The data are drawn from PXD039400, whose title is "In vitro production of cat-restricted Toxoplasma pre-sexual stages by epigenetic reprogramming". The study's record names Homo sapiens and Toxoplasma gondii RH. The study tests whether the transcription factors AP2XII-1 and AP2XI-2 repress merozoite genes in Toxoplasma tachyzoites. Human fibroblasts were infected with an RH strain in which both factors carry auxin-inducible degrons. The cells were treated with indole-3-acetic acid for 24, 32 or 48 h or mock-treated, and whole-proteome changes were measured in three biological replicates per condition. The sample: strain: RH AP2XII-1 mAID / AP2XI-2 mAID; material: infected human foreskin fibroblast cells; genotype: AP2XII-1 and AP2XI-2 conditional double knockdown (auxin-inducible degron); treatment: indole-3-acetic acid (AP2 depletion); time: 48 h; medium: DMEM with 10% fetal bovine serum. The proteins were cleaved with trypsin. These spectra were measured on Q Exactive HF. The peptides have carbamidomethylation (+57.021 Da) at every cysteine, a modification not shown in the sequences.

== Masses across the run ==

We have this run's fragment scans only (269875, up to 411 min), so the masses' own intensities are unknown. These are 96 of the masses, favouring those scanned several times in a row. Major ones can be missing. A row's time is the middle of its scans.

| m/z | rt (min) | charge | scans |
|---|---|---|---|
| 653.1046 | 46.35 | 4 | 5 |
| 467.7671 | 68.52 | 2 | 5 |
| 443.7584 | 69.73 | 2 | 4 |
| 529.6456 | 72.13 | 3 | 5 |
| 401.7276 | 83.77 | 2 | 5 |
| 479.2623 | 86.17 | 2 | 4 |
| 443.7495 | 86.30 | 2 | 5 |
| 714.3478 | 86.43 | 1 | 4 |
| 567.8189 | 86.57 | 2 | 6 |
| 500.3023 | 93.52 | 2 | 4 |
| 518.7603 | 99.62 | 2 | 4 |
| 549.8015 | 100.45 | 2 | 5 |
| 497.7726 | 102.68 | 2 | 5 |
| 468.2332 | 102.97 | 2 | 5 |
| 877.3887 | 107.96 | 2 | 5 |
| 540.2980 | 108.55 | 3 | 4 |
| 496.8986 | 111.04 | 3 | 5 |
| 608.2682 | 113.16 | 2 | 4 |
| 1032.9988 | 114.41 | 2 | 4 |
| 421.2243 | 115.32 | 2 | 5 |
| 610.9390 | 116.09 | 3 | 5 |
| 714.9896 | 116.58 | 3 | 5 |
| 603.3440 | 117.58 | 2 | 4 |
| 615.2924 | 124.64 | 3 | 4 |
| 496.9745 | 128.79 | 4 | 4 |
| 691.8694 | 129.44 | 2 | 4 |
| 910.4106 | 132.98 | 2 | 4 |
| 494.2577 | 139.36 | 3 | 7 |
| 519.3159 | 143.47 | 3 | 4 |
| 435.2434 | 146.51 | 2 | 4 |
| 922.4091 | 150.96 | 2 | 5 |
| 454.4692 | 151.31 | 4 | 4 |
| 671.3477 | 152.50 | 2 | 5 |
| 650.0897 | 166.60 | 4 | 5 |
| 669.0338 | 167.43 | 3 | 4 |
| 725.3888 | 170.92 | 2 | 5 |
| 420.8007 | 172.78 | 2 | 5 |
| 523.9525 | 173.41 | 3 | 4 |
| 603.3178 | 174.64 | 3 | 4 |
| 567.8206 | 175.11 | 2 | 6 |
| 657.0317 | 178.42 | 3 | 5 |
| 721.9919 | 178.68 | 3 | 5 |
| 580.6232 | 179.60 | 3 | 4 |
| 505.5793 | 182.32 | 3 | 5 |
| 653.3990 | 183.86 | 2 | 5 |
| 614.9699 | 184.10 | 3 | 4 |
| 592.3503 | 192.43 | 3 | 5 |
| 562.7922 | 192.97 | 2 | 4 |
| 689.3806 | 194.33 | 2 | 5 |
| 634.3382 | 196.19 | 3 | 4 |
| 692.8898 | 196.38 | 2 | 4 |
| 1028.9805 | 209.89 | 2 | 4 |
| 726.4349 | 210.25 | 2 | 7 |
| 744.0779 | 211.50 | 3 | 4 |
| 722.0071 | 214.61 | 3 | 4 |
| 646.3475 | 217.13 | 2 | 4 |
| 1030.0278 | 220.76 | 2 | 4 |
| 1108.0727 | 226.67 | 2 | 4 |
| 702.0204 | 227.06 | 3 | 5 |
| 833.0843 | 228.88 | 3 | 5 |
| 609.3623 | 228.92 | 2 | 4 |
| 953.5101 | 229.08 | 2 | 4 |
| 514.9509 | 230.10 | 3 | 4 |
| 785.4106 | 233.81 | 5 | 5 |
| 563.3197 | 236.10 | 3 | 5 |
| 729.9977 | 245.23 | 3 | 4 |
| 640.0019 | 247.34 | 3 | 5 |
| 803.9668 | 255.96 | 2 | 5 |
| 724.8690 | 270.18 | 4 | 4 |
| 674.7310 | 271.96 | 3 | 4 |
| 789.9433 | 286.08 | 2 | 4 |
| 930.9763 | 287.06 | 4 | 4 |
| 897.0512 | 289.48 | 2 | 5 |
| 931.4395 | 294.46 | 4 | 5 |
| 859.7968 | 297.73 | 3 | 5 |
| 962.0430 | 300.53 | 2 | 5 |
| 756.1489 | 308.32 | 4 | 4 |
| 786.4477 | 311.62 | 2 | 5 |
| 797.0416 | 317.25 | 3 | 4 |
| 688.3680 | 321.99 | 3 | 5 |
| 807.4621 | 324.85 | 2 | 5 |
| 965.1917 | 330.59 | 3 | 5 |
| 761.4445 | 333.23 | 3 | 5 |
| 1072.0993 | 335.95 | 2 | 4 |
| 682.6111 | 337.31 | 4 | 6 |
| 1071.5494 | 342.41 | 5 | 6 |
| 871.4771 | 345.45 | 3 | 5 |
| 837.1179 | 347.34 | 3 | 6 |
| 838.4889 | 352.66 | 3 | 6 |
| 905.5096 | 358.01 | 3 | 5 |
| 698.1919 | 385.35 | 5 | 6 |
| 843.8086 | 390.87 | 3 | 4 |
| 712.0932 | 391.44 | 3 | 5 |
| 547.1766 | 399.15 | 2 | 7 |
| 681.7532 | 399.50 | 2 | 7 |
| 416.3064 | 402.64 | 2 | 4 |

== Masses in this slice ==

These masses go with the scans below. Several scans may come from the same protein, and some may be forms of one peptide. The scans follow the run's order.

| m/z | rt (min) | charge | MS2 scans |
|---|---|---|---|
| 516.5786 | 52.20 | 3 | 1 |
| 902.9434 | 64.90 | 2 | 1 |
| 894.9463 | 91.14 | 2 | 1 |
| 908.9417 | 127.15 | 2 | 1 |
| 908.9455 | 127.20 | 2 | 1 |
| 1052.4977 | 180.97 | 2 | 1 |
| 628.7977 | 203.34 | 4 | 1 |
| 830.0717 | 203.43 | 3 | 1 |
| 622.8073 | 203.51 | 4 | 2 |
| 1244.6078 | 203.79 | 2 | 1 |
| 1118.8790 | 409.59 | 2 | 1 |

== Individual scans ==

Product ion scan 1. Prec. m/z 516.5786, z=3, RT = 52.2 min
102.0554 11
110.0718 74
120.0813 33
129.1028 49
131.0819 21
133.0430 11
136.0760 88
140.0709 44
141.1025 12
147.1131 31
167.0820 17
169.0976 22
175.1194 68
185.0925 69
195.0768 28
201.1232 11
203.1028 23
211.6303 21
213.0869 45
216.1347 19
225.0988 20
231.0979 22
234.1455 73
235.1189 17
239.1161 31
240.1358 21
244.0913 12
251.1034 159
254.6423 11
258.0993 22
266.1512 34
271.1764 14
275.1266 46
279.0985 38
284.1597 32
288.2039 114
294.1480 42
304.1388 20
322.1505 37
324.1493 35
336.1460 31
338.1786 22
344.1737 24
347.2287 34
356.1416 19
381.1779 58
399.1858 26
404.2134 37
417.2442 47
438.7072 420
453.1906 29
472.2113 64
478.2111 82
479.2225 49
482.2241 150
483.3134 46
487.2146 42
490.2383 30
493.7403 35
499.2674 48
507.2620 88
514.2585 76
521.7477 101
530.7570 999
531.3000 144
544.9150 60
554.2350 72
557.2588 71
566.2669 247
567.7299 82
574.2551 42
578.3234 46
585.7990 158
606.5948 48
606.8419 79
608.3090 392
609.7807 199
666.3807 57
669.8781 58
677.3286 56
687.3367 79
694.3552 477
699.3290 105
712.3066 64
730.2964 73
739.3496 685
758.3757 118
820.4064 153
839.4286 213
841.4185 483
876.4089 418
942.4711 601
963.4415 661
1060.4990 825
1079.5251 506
Peak labels:
y1+ 147.1131
y2+ 234.1455
y3+ 347.2287
y4+ 507.2620
y5+ 608.3090
y6+ 739.3496
y7+ 876.4089
y7++ 438.7072
y8+ 963.4415
y8++ 482.2241
y9+ 1060.4990
y10++ 566.2669
y11++ 609.7807
b2+ 231.0979
y1-H2O+ 129.1028
y2-H2O+ 216.1347
y4-NH3+ 490.2383
y9-H2O++ 521.7477
y10-H2O++ 557.2588
b2-H2O+ 213.0869
b4-H2O+ 399.1858
a1+ 102.0554
a2+ 203.1028
internal AP-CO 141.1025
internal PS-H2O 167.0820
internal AP 169.0976
internal PS 185.0925
internal TV 201.1232
internal SH 225.0988
internal PSH-H2O 304.1388
internal PSH 322.1505
internal SHM 356.1416
internal PSHM 453.1906
immonium H 110.0718
immonium C(cam) 133.0430
Plausible peptides:
- ETVSAPSHMTCLSK (0.99)

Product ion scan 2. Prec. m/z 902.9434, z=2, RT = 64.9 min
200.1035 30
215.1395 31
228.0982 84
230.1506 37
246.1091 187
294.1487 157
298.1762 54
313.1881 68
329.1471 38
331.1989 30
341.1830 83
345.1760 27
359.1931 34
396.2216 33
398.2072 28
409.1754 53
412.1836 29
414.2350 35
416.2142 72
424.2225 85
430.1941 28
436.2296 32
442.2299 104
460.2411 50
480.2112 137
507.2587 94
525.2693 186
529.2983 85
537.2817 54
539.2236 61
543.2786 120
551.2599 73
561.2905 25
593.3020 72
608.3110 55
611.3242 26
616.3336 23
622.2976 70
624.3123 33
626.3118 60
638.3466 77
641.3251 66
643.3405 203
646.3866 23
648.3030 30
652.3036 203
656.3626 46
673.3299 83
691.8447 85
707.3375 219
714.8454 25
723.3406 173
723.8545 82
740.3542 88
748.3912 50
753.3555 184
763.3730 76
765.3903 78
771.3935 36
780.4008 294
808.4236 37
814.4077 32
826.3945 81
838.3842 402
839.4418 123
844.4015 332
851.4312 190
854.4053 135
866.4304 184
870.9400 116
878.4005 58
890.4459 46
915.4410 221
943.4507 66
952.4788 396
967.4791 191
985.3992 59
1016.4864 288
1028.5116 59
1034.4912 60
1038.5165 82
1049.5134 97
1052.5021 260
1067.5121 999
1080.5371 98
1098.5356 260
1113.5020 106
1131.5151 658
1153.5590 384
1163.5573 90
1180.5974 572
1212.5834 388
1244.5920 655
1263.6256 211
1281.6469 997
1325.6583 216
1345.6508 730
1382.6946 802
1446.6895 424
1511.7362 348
Peak labels:
y2+ 294.1487
y3+ 409.1754
y4+ 480.2112
y5+ 593.3020
y6+ 707.3375
y7+ 844.4015
y8+ 915.4410
y9+ 1016.4864
y10+ 1131.5151
y11+ 1244.5920
y12+ 1345.6508
y12++ 673.3299
y13+ 1446.6895
y13++ 723.8545
y14++ 780.4008
b3+ 246.1091
b4+ 359.1931
b5+ 460.2411
b6+ 561.2905
b9+ 890.4459
b11+ 1098.5356
b12+ 1212.5834
b13+ 1325.6583
b15+ 1511.7362
y2-CH4SO+ 230.1506
y3-CH4SO+ 345.1760
y4-CH4SO+ 416.2142
y5-CH4SO+ 529.2983
y6-CH4SO+ 643.3405
y7-H2O+ 826.3945
y10-CH4SO+ 1067.5121
y10-H2O+ 1113.5020
y11-CH4SO+ 1180.5974
y12-CH4SO+ 1281.6469
y12-CH4SO++ 641.3251
y13-CH4SO+ 1382.6946
y13-H2O++ 714.8454
y14-CH4SO++ 748.3912
b3-H2O+ 228.0982
b4-H2O+ 341.1830
b5-H2O+ 442.2299
b6-H2O+ 543.2786
b7-H2O+ 656.3626
b8-H2O+ 771.3935
b11-H2O+ 1080.5371
a4+ 331.1989
prec-CH4SO++ 870.9400
internal TL 215.1395
internal AHNI 436.2296
Plausible peptides:
- SGTLTTLDTAHNIADM[Oxidation]K (0.99)

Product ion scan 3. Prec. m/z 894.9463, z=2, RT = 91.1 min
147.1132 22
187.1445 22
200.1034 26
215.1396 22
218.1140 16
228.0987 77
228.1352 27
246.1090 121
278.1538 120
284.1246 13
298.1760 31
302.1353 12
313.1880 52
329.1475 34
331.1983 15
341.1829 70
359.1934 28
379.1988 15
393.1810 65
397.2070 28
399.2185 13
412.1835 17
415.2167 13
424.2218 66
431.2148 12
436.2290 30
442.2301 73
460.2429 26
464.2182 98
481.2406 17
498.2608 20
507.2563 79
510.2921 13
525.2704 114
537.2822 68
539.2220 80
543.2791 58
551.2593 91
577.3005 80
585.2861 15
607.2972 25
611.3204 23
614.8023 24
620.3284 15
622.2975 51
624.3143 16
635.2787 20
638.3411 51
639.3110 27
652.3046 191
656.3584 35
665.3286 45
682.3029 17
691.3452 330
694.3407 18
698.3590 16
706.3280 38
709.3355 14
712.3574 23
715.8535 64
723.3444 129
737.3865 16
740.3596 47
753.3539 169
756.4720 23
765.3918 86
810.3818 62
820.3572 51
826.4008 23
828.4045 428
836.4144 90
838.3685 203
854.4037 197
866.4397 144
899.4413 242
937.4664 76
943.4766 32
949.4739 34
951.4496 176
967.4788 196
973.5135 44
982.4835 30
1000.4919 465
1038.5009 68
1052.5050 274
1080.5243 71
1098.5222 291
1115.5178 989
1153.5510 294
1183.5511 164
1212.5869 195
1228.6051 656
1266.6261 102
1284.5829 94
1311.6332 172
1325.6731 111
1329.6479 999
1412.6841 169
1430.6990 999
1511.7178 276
Against scan 2, the neutral mass is about 15.99 Da lighter. The peaks in common include that scan's b3+, b4+, b5+, b12+ and b13+. Shifted by that mass: scan 2's y2+ to 278.1538, y3+ to 393.1810, y4+ to 464.2182, y5+ to 577.3005, y6+ to 691.3452.
Peak labels:
y1+ 147.1132
y2+ 278.1538
y3+ 393.1810
y4+ 464.2182
y5+ 577.3005
y6+ 691.3452
y7+ 828.4045
y8+ 899.4413
y9+ 1000.4919
y10+ 1115.5178
y11+ 1228.6051
y11++ 614.8023
y12+ 1329.6479
y12++ 665.3286
y13+ 1430.6990
y13++ 715.8535
b3+ 246.1090
b4+ 359.1934
b5+ 460.2429
b12+ 1212.5869
b13+ 1325.6731
y9-H2O+ 982.4835
y12-H2O+ 1311.6332
y13-H2O+ 1412.6841
b3-H2O+ 228.0987
b4-H2O+ 341.1829
b5-H2O+ 442.2301
b6-H2O+ 543.2791
b7-H2O+ 656.3584
b10-H2O+ 943.4766
b11-H2O+ 1080.5243
a3+ 218.1140
a4+ 331.1983
internal TL-CO 187.1445
internal TL 215.1396
internal NI 228.1352
internal TTLD 431.2148
internal AHNI 436.2290
Plausible peptides:
- SGTLTTLDTAHNIADMK (0.99)

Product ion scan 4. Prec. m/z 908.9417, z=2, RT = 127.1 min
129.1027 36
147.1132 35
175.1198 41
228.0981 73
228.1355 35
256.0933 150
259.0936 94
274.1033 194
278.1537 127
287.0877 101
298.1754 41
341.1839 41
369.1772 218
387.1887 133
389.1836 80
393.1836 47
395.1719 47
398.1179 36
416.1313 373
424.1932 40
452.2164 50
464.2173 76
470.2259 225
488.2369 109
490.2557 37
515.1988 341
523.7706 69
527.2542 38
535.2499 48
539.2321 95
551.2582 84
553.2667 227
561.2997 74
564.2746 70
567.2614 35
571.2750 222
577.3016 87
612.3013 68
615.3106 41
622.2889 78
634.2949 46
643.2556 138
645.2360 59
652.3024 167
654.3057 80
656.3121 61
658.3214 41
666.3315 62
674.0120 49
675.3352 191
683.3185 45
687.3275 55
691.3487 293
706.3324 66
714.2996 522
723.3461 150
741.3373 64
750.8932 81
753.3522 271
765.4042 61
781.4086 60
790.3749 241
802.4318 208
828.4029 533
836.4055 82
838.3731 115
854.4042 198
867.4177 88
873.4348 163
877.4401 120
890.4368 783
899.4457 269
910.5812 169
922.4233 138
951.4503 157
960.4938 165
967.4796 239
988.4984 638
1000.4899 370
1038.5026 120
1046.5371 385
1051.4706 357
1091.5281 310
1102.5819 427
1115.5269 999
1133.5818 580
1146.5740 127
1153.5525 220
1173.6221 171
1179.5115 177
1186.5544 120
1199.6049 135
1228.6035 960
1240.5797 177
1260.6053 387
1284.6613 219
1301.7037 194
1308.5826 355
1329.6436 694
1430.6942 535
Relative to scan 3, the neutral mass is about 27.99 Da heavier. The peaks in common include scan 3's y6+, y7+, y8+, y9+, y10+, y11+, y12+ and y13+. Shifted by that mass: scan 3's b3+ to 274.1033, b4+ to 387.1887, b5+ to 488.2369, b12+ to 1240.5797.
Peak labels:
y1+ 147.1132
y2+ 278.1537
y3+ 393.1836
y4+ 464.2173
y5+ 577.3016
y6+ 691.3487
y7+ 828.4029
y8+ 899.4457
y9+ 1000.4899
y10+ 1115.5269
y11+ 1228.6035
y12+ 1329.6436
y13+ 1430.6942
b3+ 274.1033
b4+ 387.1887
b5+ 488.2369
b12+ 1240.5797
y1-H2O+ 129.1027
b3-H2O+ 256.0933
b4-H2O+ 369.1772
b5-H2O+ 470.2259
b6-H2O+ 571.2750
internal TAHN 424.1932
Plausible peptides:
- [Formyl]-SGTLTTLDTAHNIADMK (0.70)
- S[Formyl]GTLTTLDTAHNIADMK (0.15)

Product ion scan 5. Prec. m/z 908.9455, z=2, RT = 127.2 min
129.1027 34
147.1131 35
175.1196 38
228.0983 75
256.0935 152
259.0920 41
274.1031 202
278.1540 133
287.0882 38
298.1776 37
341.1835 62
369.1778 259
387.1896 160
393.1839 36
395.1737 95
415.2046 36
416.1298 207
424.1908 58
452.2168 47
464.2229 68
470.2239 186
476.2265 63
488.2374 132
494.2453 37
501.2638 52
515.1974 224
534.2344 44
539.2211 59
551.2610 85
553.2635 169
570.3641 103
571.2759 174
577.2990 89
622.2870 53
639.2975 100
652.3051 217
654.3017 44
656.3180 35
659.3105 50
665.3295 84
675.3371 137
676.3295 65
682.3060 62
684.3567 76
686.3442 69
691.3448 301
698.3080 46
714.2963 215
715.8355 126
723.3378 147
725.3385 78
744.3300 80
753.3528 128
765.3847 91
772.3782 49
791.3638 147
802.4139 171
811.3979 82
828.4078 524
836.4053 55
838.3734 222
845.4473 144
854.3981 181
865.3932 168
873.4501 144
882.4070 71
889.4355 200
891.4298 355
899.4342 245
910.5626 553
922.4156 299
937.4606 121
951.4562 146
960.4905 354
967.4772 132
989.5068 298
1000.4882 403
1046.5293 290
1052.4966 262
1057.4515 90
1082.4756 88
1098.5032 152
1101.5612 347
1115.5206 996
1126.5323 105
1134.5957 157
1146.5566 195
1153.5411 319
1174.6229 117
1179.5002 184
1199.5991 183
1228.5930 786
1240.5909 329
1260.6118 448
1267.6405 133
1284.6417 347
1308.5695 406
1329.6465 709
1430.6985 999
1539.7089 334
Compared with scan 3, the neutral mass is about 28.00 Da heavier. The peaks in common include scan 3's y7+, y8+, y9+, y10+, y11+, y12+, y12++ and y13+. Moved by the same mass: scan 3's b3+ to 274.1031, b4+ to 387.1896, b5+ to 488.2374, b12+ to 1240.5909.
Peak labels:
y1+ 147.1131
y2+ 278.1540
y3+ 393.1839
y4+ 464.2229
y5+ 577.2990
y6+ 691.3448
y7+ 828.4078
y8+ 899.4342
y9+ 1000.4882
y10+ 1115.5206
y11+ 1228.5930
y12+ 1329.6465
y12++ 665.3295
y13+ 1430.6985
y14++ 772.3782
b3+ 274.1031
b4+ 387.1896
b5+ 488.2374
b11+ 1126.5323
b12+ 1240.5909
b15+ 1539.7089
y1-H2O+ 129.1027
y8-NH3+ 882.4070
y10-NH3+ 1098.5032
y12-H2O++ 656.3180
b3-H2O+ 256.0935
b4-H2O+ 369.1778
b5-H2O+ 470.2239
b6-H2O+ 571.2759
b7-H2O+ 684.3567
Plausible peptides:
- [Formyl]-SGTLTTLDTAHNIADMK (0.65)
- S[Formyl]GTLTTLDTAHNIADMK (0.20)

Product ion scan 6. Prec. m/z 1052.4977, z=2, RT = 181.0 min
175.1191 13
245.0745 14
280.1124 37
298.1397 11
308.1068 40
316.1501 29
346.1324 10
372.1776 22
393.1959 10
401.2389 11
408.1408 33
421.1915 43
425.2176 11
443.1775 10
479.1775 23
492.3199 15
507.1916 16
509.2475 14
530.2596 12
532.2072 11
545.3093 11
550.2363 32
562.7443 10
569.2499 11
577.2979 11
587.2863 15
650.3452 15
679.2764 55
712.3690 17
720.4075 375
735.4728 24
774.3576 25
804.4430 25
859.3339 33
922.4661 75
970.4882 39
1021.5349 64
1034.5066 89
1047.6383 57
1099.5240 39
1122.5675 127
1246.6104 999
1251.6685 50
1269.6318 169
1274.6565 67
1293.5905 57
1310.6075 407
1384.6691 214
Peak labels:
y1+ 175.1191
y3+ 425.2176
y6+ 720.4075
y8+ 922.4661
y9+ 1021.5349
y10+ 1122.5675
y11+ 1269.6318
y12+ 1384.6691
b2+ 245.0745
b3+ 408.1408
b4+ 479.1775
Plausible peptides:
- DEYAQIDFTVSDPVVSYR (0.99)
Probably mixed in: CFIEEIPDETM[Oxidation]VIGNYR, 2+, precursor 1051.49. Ions: b2+ 308.1068, b3+ 421.1915, y4+ 509.2475, b4+ 550.2363, b5+ 679.2764, y11+ 1310.6075

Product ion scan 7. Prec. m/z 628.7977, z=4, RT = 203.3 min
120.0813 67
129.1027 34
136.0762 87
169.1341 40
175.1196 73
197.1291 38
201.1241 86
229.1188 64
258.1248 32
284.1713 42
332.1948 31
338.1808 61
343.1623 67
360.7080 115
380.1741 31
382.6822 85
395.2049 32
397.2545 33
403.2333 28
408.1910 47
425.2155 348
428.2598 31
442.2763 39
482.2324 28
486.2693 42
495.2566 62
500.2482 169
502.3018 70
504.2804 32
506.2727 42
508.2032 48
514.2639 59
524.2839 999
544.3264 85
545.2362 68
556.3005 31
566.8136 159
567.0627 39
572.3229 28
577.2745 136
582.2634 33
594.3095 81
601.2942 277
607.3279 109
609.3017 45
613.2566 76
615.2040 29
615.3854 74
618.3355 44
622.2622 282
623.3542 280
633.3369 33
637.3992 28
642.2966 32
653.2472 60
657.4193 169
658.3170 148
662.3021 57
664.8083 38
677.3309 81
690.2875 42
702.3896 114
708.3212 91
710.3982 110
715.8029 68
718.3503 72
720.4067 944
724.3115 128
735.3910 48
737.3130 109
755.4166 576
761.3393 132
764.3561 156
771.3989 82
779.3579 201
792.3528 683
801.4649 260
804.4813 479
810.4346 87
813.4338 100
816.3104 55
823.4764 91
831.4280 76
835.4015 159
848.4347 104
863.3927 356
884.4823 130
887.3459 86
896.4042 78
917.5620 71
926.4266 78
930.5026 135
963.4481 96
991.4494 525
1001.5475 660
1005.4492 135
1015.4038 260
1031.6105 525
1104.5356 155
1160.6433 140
Relative to scan 6, the neutral mass is about 408.18 Da heavier. The peaks in common include that scan's y1+, y3+ and y6+. Shifted by that mass: that scan's b2+ to 653.2472 (b5+ here), b3+ to 816.3104 (b6+ here), b4+ to 887.3459 (b7+ here).
Peak labels:
y1+ 175.1196
y2+ 338.1808
y3+ 425.2155
y4+ 524.2839
y5+ 623.3542
y6+ 720.4067
y6++ 360.7080
b2+ 229.1188
b4+ 500.2482
b5+ 653.2472
b6+ 816.3104
b7+ 887.3459
b8+ 1015.4038
b8++ 508.2032
b10++ 622.2622
y3-NH3+ 408.1910
y4-H2O+ 506.2727
y6-H2O+ 702.3896
b4-H2O+ 482.2324
b10-H2O++ 613.2566
b12-H2O++ 737.3130
a2+ 201.1241
immonium F 120.0813
immonium Y 136.0762
Plausible peptides:
- DLRDEYAQIDFTVSDPVVSYR with an aluminium ion in place of three protons (+23.958 Da); the site is not settled (0.90)

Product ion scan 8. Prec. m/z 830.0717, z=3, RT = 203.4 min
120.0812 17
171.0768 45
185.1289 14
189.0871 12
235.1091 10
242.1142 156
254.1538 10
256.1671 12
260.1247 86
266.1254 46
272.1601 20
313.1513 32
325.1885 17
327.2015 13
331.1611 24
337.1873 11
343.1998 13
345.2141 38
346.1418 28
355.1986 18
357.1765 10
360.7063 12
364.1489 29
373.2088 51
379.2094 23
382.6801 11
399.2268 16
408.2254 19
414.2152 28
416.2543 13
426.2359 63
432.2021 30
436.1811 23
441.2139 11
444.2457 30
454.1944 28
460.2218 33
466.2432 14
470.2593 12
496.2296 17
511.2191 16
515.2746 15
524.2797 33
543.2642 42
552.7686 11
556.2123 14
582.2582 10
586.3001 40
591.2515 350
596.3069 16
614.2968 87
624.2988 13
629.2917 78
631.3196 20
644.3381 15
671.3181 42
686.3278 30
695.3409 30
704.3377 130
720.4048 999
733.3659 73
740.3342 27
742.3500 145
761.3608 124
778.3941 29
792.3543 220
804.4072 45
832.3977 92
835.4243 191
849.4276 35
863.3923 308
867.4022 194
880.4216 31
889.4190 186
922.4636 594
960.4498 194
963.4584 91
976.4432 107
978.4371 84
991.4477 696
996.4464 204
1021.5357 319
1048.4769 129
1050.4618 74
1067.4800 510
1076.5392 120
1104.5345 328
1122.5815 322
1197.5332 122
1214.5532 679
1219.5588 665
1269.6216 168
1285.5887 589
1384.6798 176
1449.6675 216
Compared with scan 7, the neutral mass is about 23.97 Da lighter. Recurring here: scan 7's y4+, y6+ and y6++. Shifted by that mass, divided by the ion's charge: that scan's b5+ to 629.2917, b6+ to 792.3543, b7+ to 863.3923, b8+ to 991.4477, b8++ to 496.2296.
Peak labels:
y4+ 524.2797
y6+ 720.4048
y6++ 360.7063
y7+ 835.4243
y8+ 922.4636
y9+ 1021.5357
y10+ 1122.5815
y12+ 1384.6798
b5+ 629.2917
b6+ 792.3543
b7+ 863.3923
b7++ 432.2021
b8+ 991.4477
b8++ 496.2296
b9+ 1104.5345
b9++ 552.7686
b10+ 1219.5588
y14-H2O++ 804.4072
b4-NH3++ 242.1142
b12-H2O+ 1449.6675
a8+ 963.4584
a9+ 1076.5392
internal YA 235.1091
internal EYA-H2O 346.1418
internal QID 357.1765
internal EYA 364.1489
immonium F 120.0812
Plausible peptides:
- DLRDEYAQIDFTVSDPVVSYR (0.99)
Probably mixed in: TSALAFAEYLHQSGY, 2+, precursor 829.40. Ions: b2+ 189.0871, b3+ 260.1247, b4+ 373.2088, b5+ 444.2457, y4+ 454.1944, y5+ 591.2515, y6+ 704.3377, y7+ 867.4022, y8+ 996.4464, y9+ 1067.4800, y10+ 1214.5532, y11+ 1285.5887

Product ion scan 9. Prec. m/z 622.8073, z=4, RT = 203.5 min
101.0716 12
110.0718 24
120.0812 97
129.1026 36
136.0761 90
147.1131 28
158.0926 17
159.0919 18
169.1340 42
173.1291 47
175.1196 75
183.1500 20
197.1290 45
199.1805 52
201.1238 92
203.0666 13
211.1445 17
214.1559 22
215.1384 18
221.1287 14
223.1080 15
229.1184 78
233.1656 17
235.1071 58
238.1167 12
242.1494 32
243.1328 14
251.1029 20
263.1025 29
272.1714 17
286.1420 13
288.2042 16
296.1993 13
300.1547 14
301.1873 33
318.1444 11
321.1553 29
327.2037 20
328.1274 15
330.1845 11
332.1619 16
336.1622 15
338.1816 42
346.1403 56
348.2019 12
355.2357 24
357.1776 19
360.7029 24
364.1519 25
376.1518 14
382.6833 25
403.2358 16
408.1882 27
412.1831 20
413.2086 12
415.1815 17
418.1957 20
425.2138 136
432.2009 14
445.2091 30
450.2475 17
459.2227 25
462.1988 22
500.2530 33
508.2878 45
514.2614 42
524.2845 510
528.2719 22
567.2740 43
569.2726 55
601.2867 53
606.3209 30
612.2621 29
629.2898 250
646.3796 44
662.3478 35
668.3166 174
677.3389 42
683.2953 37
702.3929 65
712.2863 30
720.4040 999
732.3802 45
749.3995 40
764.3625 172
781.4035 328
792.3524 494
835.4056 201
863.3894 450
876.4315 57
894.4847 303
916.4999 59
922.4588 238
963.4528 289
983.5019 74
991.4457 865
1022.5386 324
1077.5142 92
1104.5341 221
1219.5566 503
Same neutral mass as scan 8, at another charge and at about the same time. The peaks in common include scan 8's b7++, b8+, b9+, b10+, y4+, y6+, y6++ and y8+.
Peak labels:
y1+ 175.1196
y2+ 338.1816
y3+ 425.2138
y4+ 524.2845
y6+ 720.4040
y6++ 360.7029
y8+ 922.4588
b2+ 229.1184
b4+ 500.2530
b5+ 629.2898
b6+ 792.3524
b7+ 863.3894
b7++ 432.2009
b8+ 991.4457
b9+ 1104.5341
b10+ 1219.5566
y1-NH3+ 158.0926
y2-NH3+ 321.1553
y3-NH3+ 408.1882
y5-NH3+ 606.3209
y6-H2O+ 702.3929
b5-NH3+ 612.2621
b10-H2O++ 601.2867
a2+ 201.1238
a6+ 764.3625
a8+ 963.4528
internal PV-CO 169.1340
internal PV 197.1290
internal SD 203.0666
internal QI-CO 214.1559
internal SY-CO 223.1080
internal YA 235.1071
internal QI 242.1494
internal SY 251.1029
internal DF 263.1025
internal PVV 296.1993
internal EYA-H2O 346.1403
internal QID 357.1776
internal EYA 364.1519
internal LRDE 514.2614
immonium Q 101.0716
immonium F 120.0812
immonium Y 136.0761
Plausible peptides:
- DLRDEYAQIDFTVSDPVVSYR (0.99)

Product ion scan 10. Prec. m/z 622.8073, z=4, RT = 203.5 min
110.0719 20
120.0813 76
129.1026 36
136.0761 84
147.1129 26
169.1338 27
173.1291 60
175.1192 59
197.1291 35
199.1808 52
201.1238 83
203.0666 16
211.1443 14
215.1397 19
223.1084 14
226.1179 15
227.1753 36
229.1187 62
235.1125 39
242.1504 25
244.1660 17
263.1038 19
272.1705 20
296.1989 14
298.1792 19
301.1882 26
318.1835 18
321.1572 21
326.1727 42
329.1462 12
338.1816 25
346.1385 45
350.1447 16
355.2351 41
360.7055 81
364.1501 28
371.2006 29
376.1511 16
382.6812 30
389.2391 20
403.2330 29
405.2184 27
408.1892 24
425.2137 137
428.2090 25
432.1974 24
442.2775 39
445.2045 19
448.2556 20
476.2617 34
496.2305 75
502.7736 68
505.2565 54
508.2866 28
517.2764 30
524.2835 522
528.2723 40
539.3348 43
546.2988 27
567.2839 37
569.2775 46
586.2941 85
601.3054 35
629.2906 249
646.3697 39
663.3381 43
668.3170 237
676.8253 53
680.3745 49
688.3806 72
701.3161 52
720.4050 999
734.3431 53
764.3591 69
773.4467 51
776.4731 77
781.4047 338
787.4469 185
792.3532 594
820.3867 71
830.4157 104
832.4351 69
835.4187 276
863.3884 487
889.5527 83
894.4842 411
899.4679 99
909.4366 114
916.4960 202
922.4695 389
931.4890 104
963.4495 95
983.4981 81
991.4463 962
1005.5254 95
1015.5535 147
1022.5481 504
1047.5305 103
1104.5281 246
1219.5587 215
Same precursor as scan 9 and at about the same time. The peaks in common include that scan's b10+, y1+, y2+, y3+, y4+, y6+, y6++ and y8+.
Peak labels:
y1+ 175.1192
y2+ 338.1816
y3+ 425.2137
y4+ 524.2835
y6+ 720.4050
y6++ 360.7055
y8+ 922.4695
b2+ 229.1187
b5+ 629.2906
b6+ 792.3532
b7+ 863.3884
b7++ 432.1974
b8+ 991.4463
b8++ 496.2305
b9+ 1104.5281
b10+ 1219.5587
b12++ 734.3431
y2-NH3+ 321.1572
y3-NH3+ 408.1892
a2+ 201.1238
a6+ 764.3591
a8+ 963.4495
internal PV-CO 169.1338
internal PV 197.1291
internal SD 203.0666
internal QI 242.1504
internal DF 263.1038
internal PVV 296.1989
internal EYA-H2O 346.1385
internal EYA 364.1501
immonium F 120.0813
immonium Y 136.0761
Plausible peptides:
- DLRDEYAQIDFTVSDPVVSYR (0.99)

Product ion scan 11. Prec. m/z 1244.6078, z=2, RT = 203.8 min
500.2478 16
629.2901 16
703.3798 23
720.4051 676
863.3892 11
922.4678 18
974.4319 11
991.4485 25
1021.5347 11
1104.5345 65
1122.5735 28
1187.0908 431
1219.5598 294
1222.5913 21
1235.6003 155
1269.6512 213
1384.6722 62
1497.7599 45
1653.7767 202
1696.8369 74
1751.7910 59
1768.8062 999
The same neutral mass as scan 9, in a different charge state and at about the same time. Recurring here: that scan's b4+, b5+, b7+, b8+, b9+, b10+, y6+ and y8+.
Peak labels:
y6+ 720.4051
y8+ 922.4678
y9+ 1021.5347
y10+ 1122.5735
y11+ 1269.6512
y12+ 1384.6722
y13+ 1497.7599
y20++ 1187.0908
b4+ 500.2478
b5+ 629.2901
b7+ 863.3892
b8+ 991.4485
b9+ 1104.5345
b10+ 1219.5598
b14+ 1653.7767
b15+ 1768.8062
y6-NH3+ 703.3798
b15-NH3+ 1751.7910
prec-H2O++ 1235.6003
Plausible peptides:
- DLRDEYAQIDFTVSDPVVSYR (0.99)

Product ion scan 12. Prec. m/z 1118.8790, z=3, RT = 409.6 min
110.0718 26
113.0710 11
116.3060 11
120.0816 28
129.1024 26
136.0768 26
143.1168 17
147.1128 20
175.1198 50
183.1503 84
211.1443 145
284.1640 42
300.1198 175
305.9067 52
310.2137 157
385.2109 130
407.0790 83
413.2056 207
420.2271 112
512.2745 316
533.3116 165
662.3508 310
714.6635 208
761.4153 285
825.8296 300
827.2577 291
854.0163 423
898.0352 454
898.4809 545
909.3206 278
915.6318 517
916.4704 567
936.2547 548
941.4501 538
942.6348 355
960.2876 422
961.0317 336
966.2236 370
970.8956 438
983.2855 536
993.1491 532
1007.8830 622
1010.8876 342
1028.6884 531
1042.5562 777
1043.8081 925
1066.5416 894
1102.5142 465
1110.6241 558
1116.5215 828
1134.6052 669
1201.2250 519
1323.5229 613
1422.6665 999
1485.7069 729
Peak labels:
y1+ 147.1128
y3+ 420.2271
y4+ 533.3116
y5+ 662.3508
y6+ 761.4153
y7+ 898.4809
y13+ 1485.7069
b3+ 300.1198
b4+ 413.2056
b5+ 512.2745
b10+ 1102.5142
y1-H2O+ 129.1024
y16-NH3++ 916.4704
a4+ 385.2109
internal PLV 310.2137
immonium H 110.0718
Plausible peptides:
- SDPLVVCTTEESGEHIIAGCGELHVEICLK at M+2 (0.90)

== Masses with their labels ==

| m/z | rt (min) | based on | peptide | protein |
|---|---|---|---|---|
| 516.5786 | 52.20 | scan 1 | ETVSAPSHMTCLSK | Elongation factor 2, putative (B6KID3) |
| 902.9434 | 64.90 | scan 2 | SGTLTTLDTAHNIADM[Oxidation]K | Elongation factor 2, putative (B6KID3) |
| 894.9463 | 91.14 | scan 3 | SGTLTTLDTAHNIADMK | Elongation factor 2, putative (B6KID3) |
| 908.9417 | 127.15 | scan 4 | [Formyl]-SGTLTTLDTAHNIADMK (site uncertain) | Elongation factor 2, putative (B6KID3) |
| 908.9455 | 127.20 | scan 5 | [Formyl]-SGTLTTLDTAHNIADMK (site uncertain) | Elongation factor 2, putative (B6KID3) |
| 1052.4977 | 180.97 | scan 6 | DEYAQIDFTVSDPVVSYR | Elongation factor 2, putative (B6KID3) |
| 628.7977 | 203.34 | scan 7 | DLRDEYAQIDFTVSDPVVSYR + an aluminium ion in place of three protons (+23.958 Da) (site open) | Elongation factor 2, putative (B6KID3) |
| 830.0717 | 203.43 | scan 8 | DLRDEYAQIDFTVSDPVVSYR | Elongation factor 2, putative (B6KID3) |
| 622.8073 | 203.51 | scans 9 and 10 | DLRDEYAQIDFTVSDPVVSYR | Elongation factor 2, putative (B6KID3) |
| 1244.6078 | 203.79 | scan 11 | DLRDEYAQIDFTVSDPVVSYR | Elongation factor 2, putative (B6KID3) |
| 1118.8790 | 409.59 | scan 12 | SDPLVVCTTEESGEHIIAGCGELHVEICLK at M+2 | Elongation factor 2, putative (B6KID3) |

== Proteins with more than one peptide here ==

- Scans 1, 2, 3, 4, 5, 6, 7, 8, 9, 10, 11 and 12: 5 peptides of Elongation factor 2, putative (BN1205_043820, B6KID3, Toxoplasma gondii). These scans cover residues 456-472 and 504-568 of its 832 residues.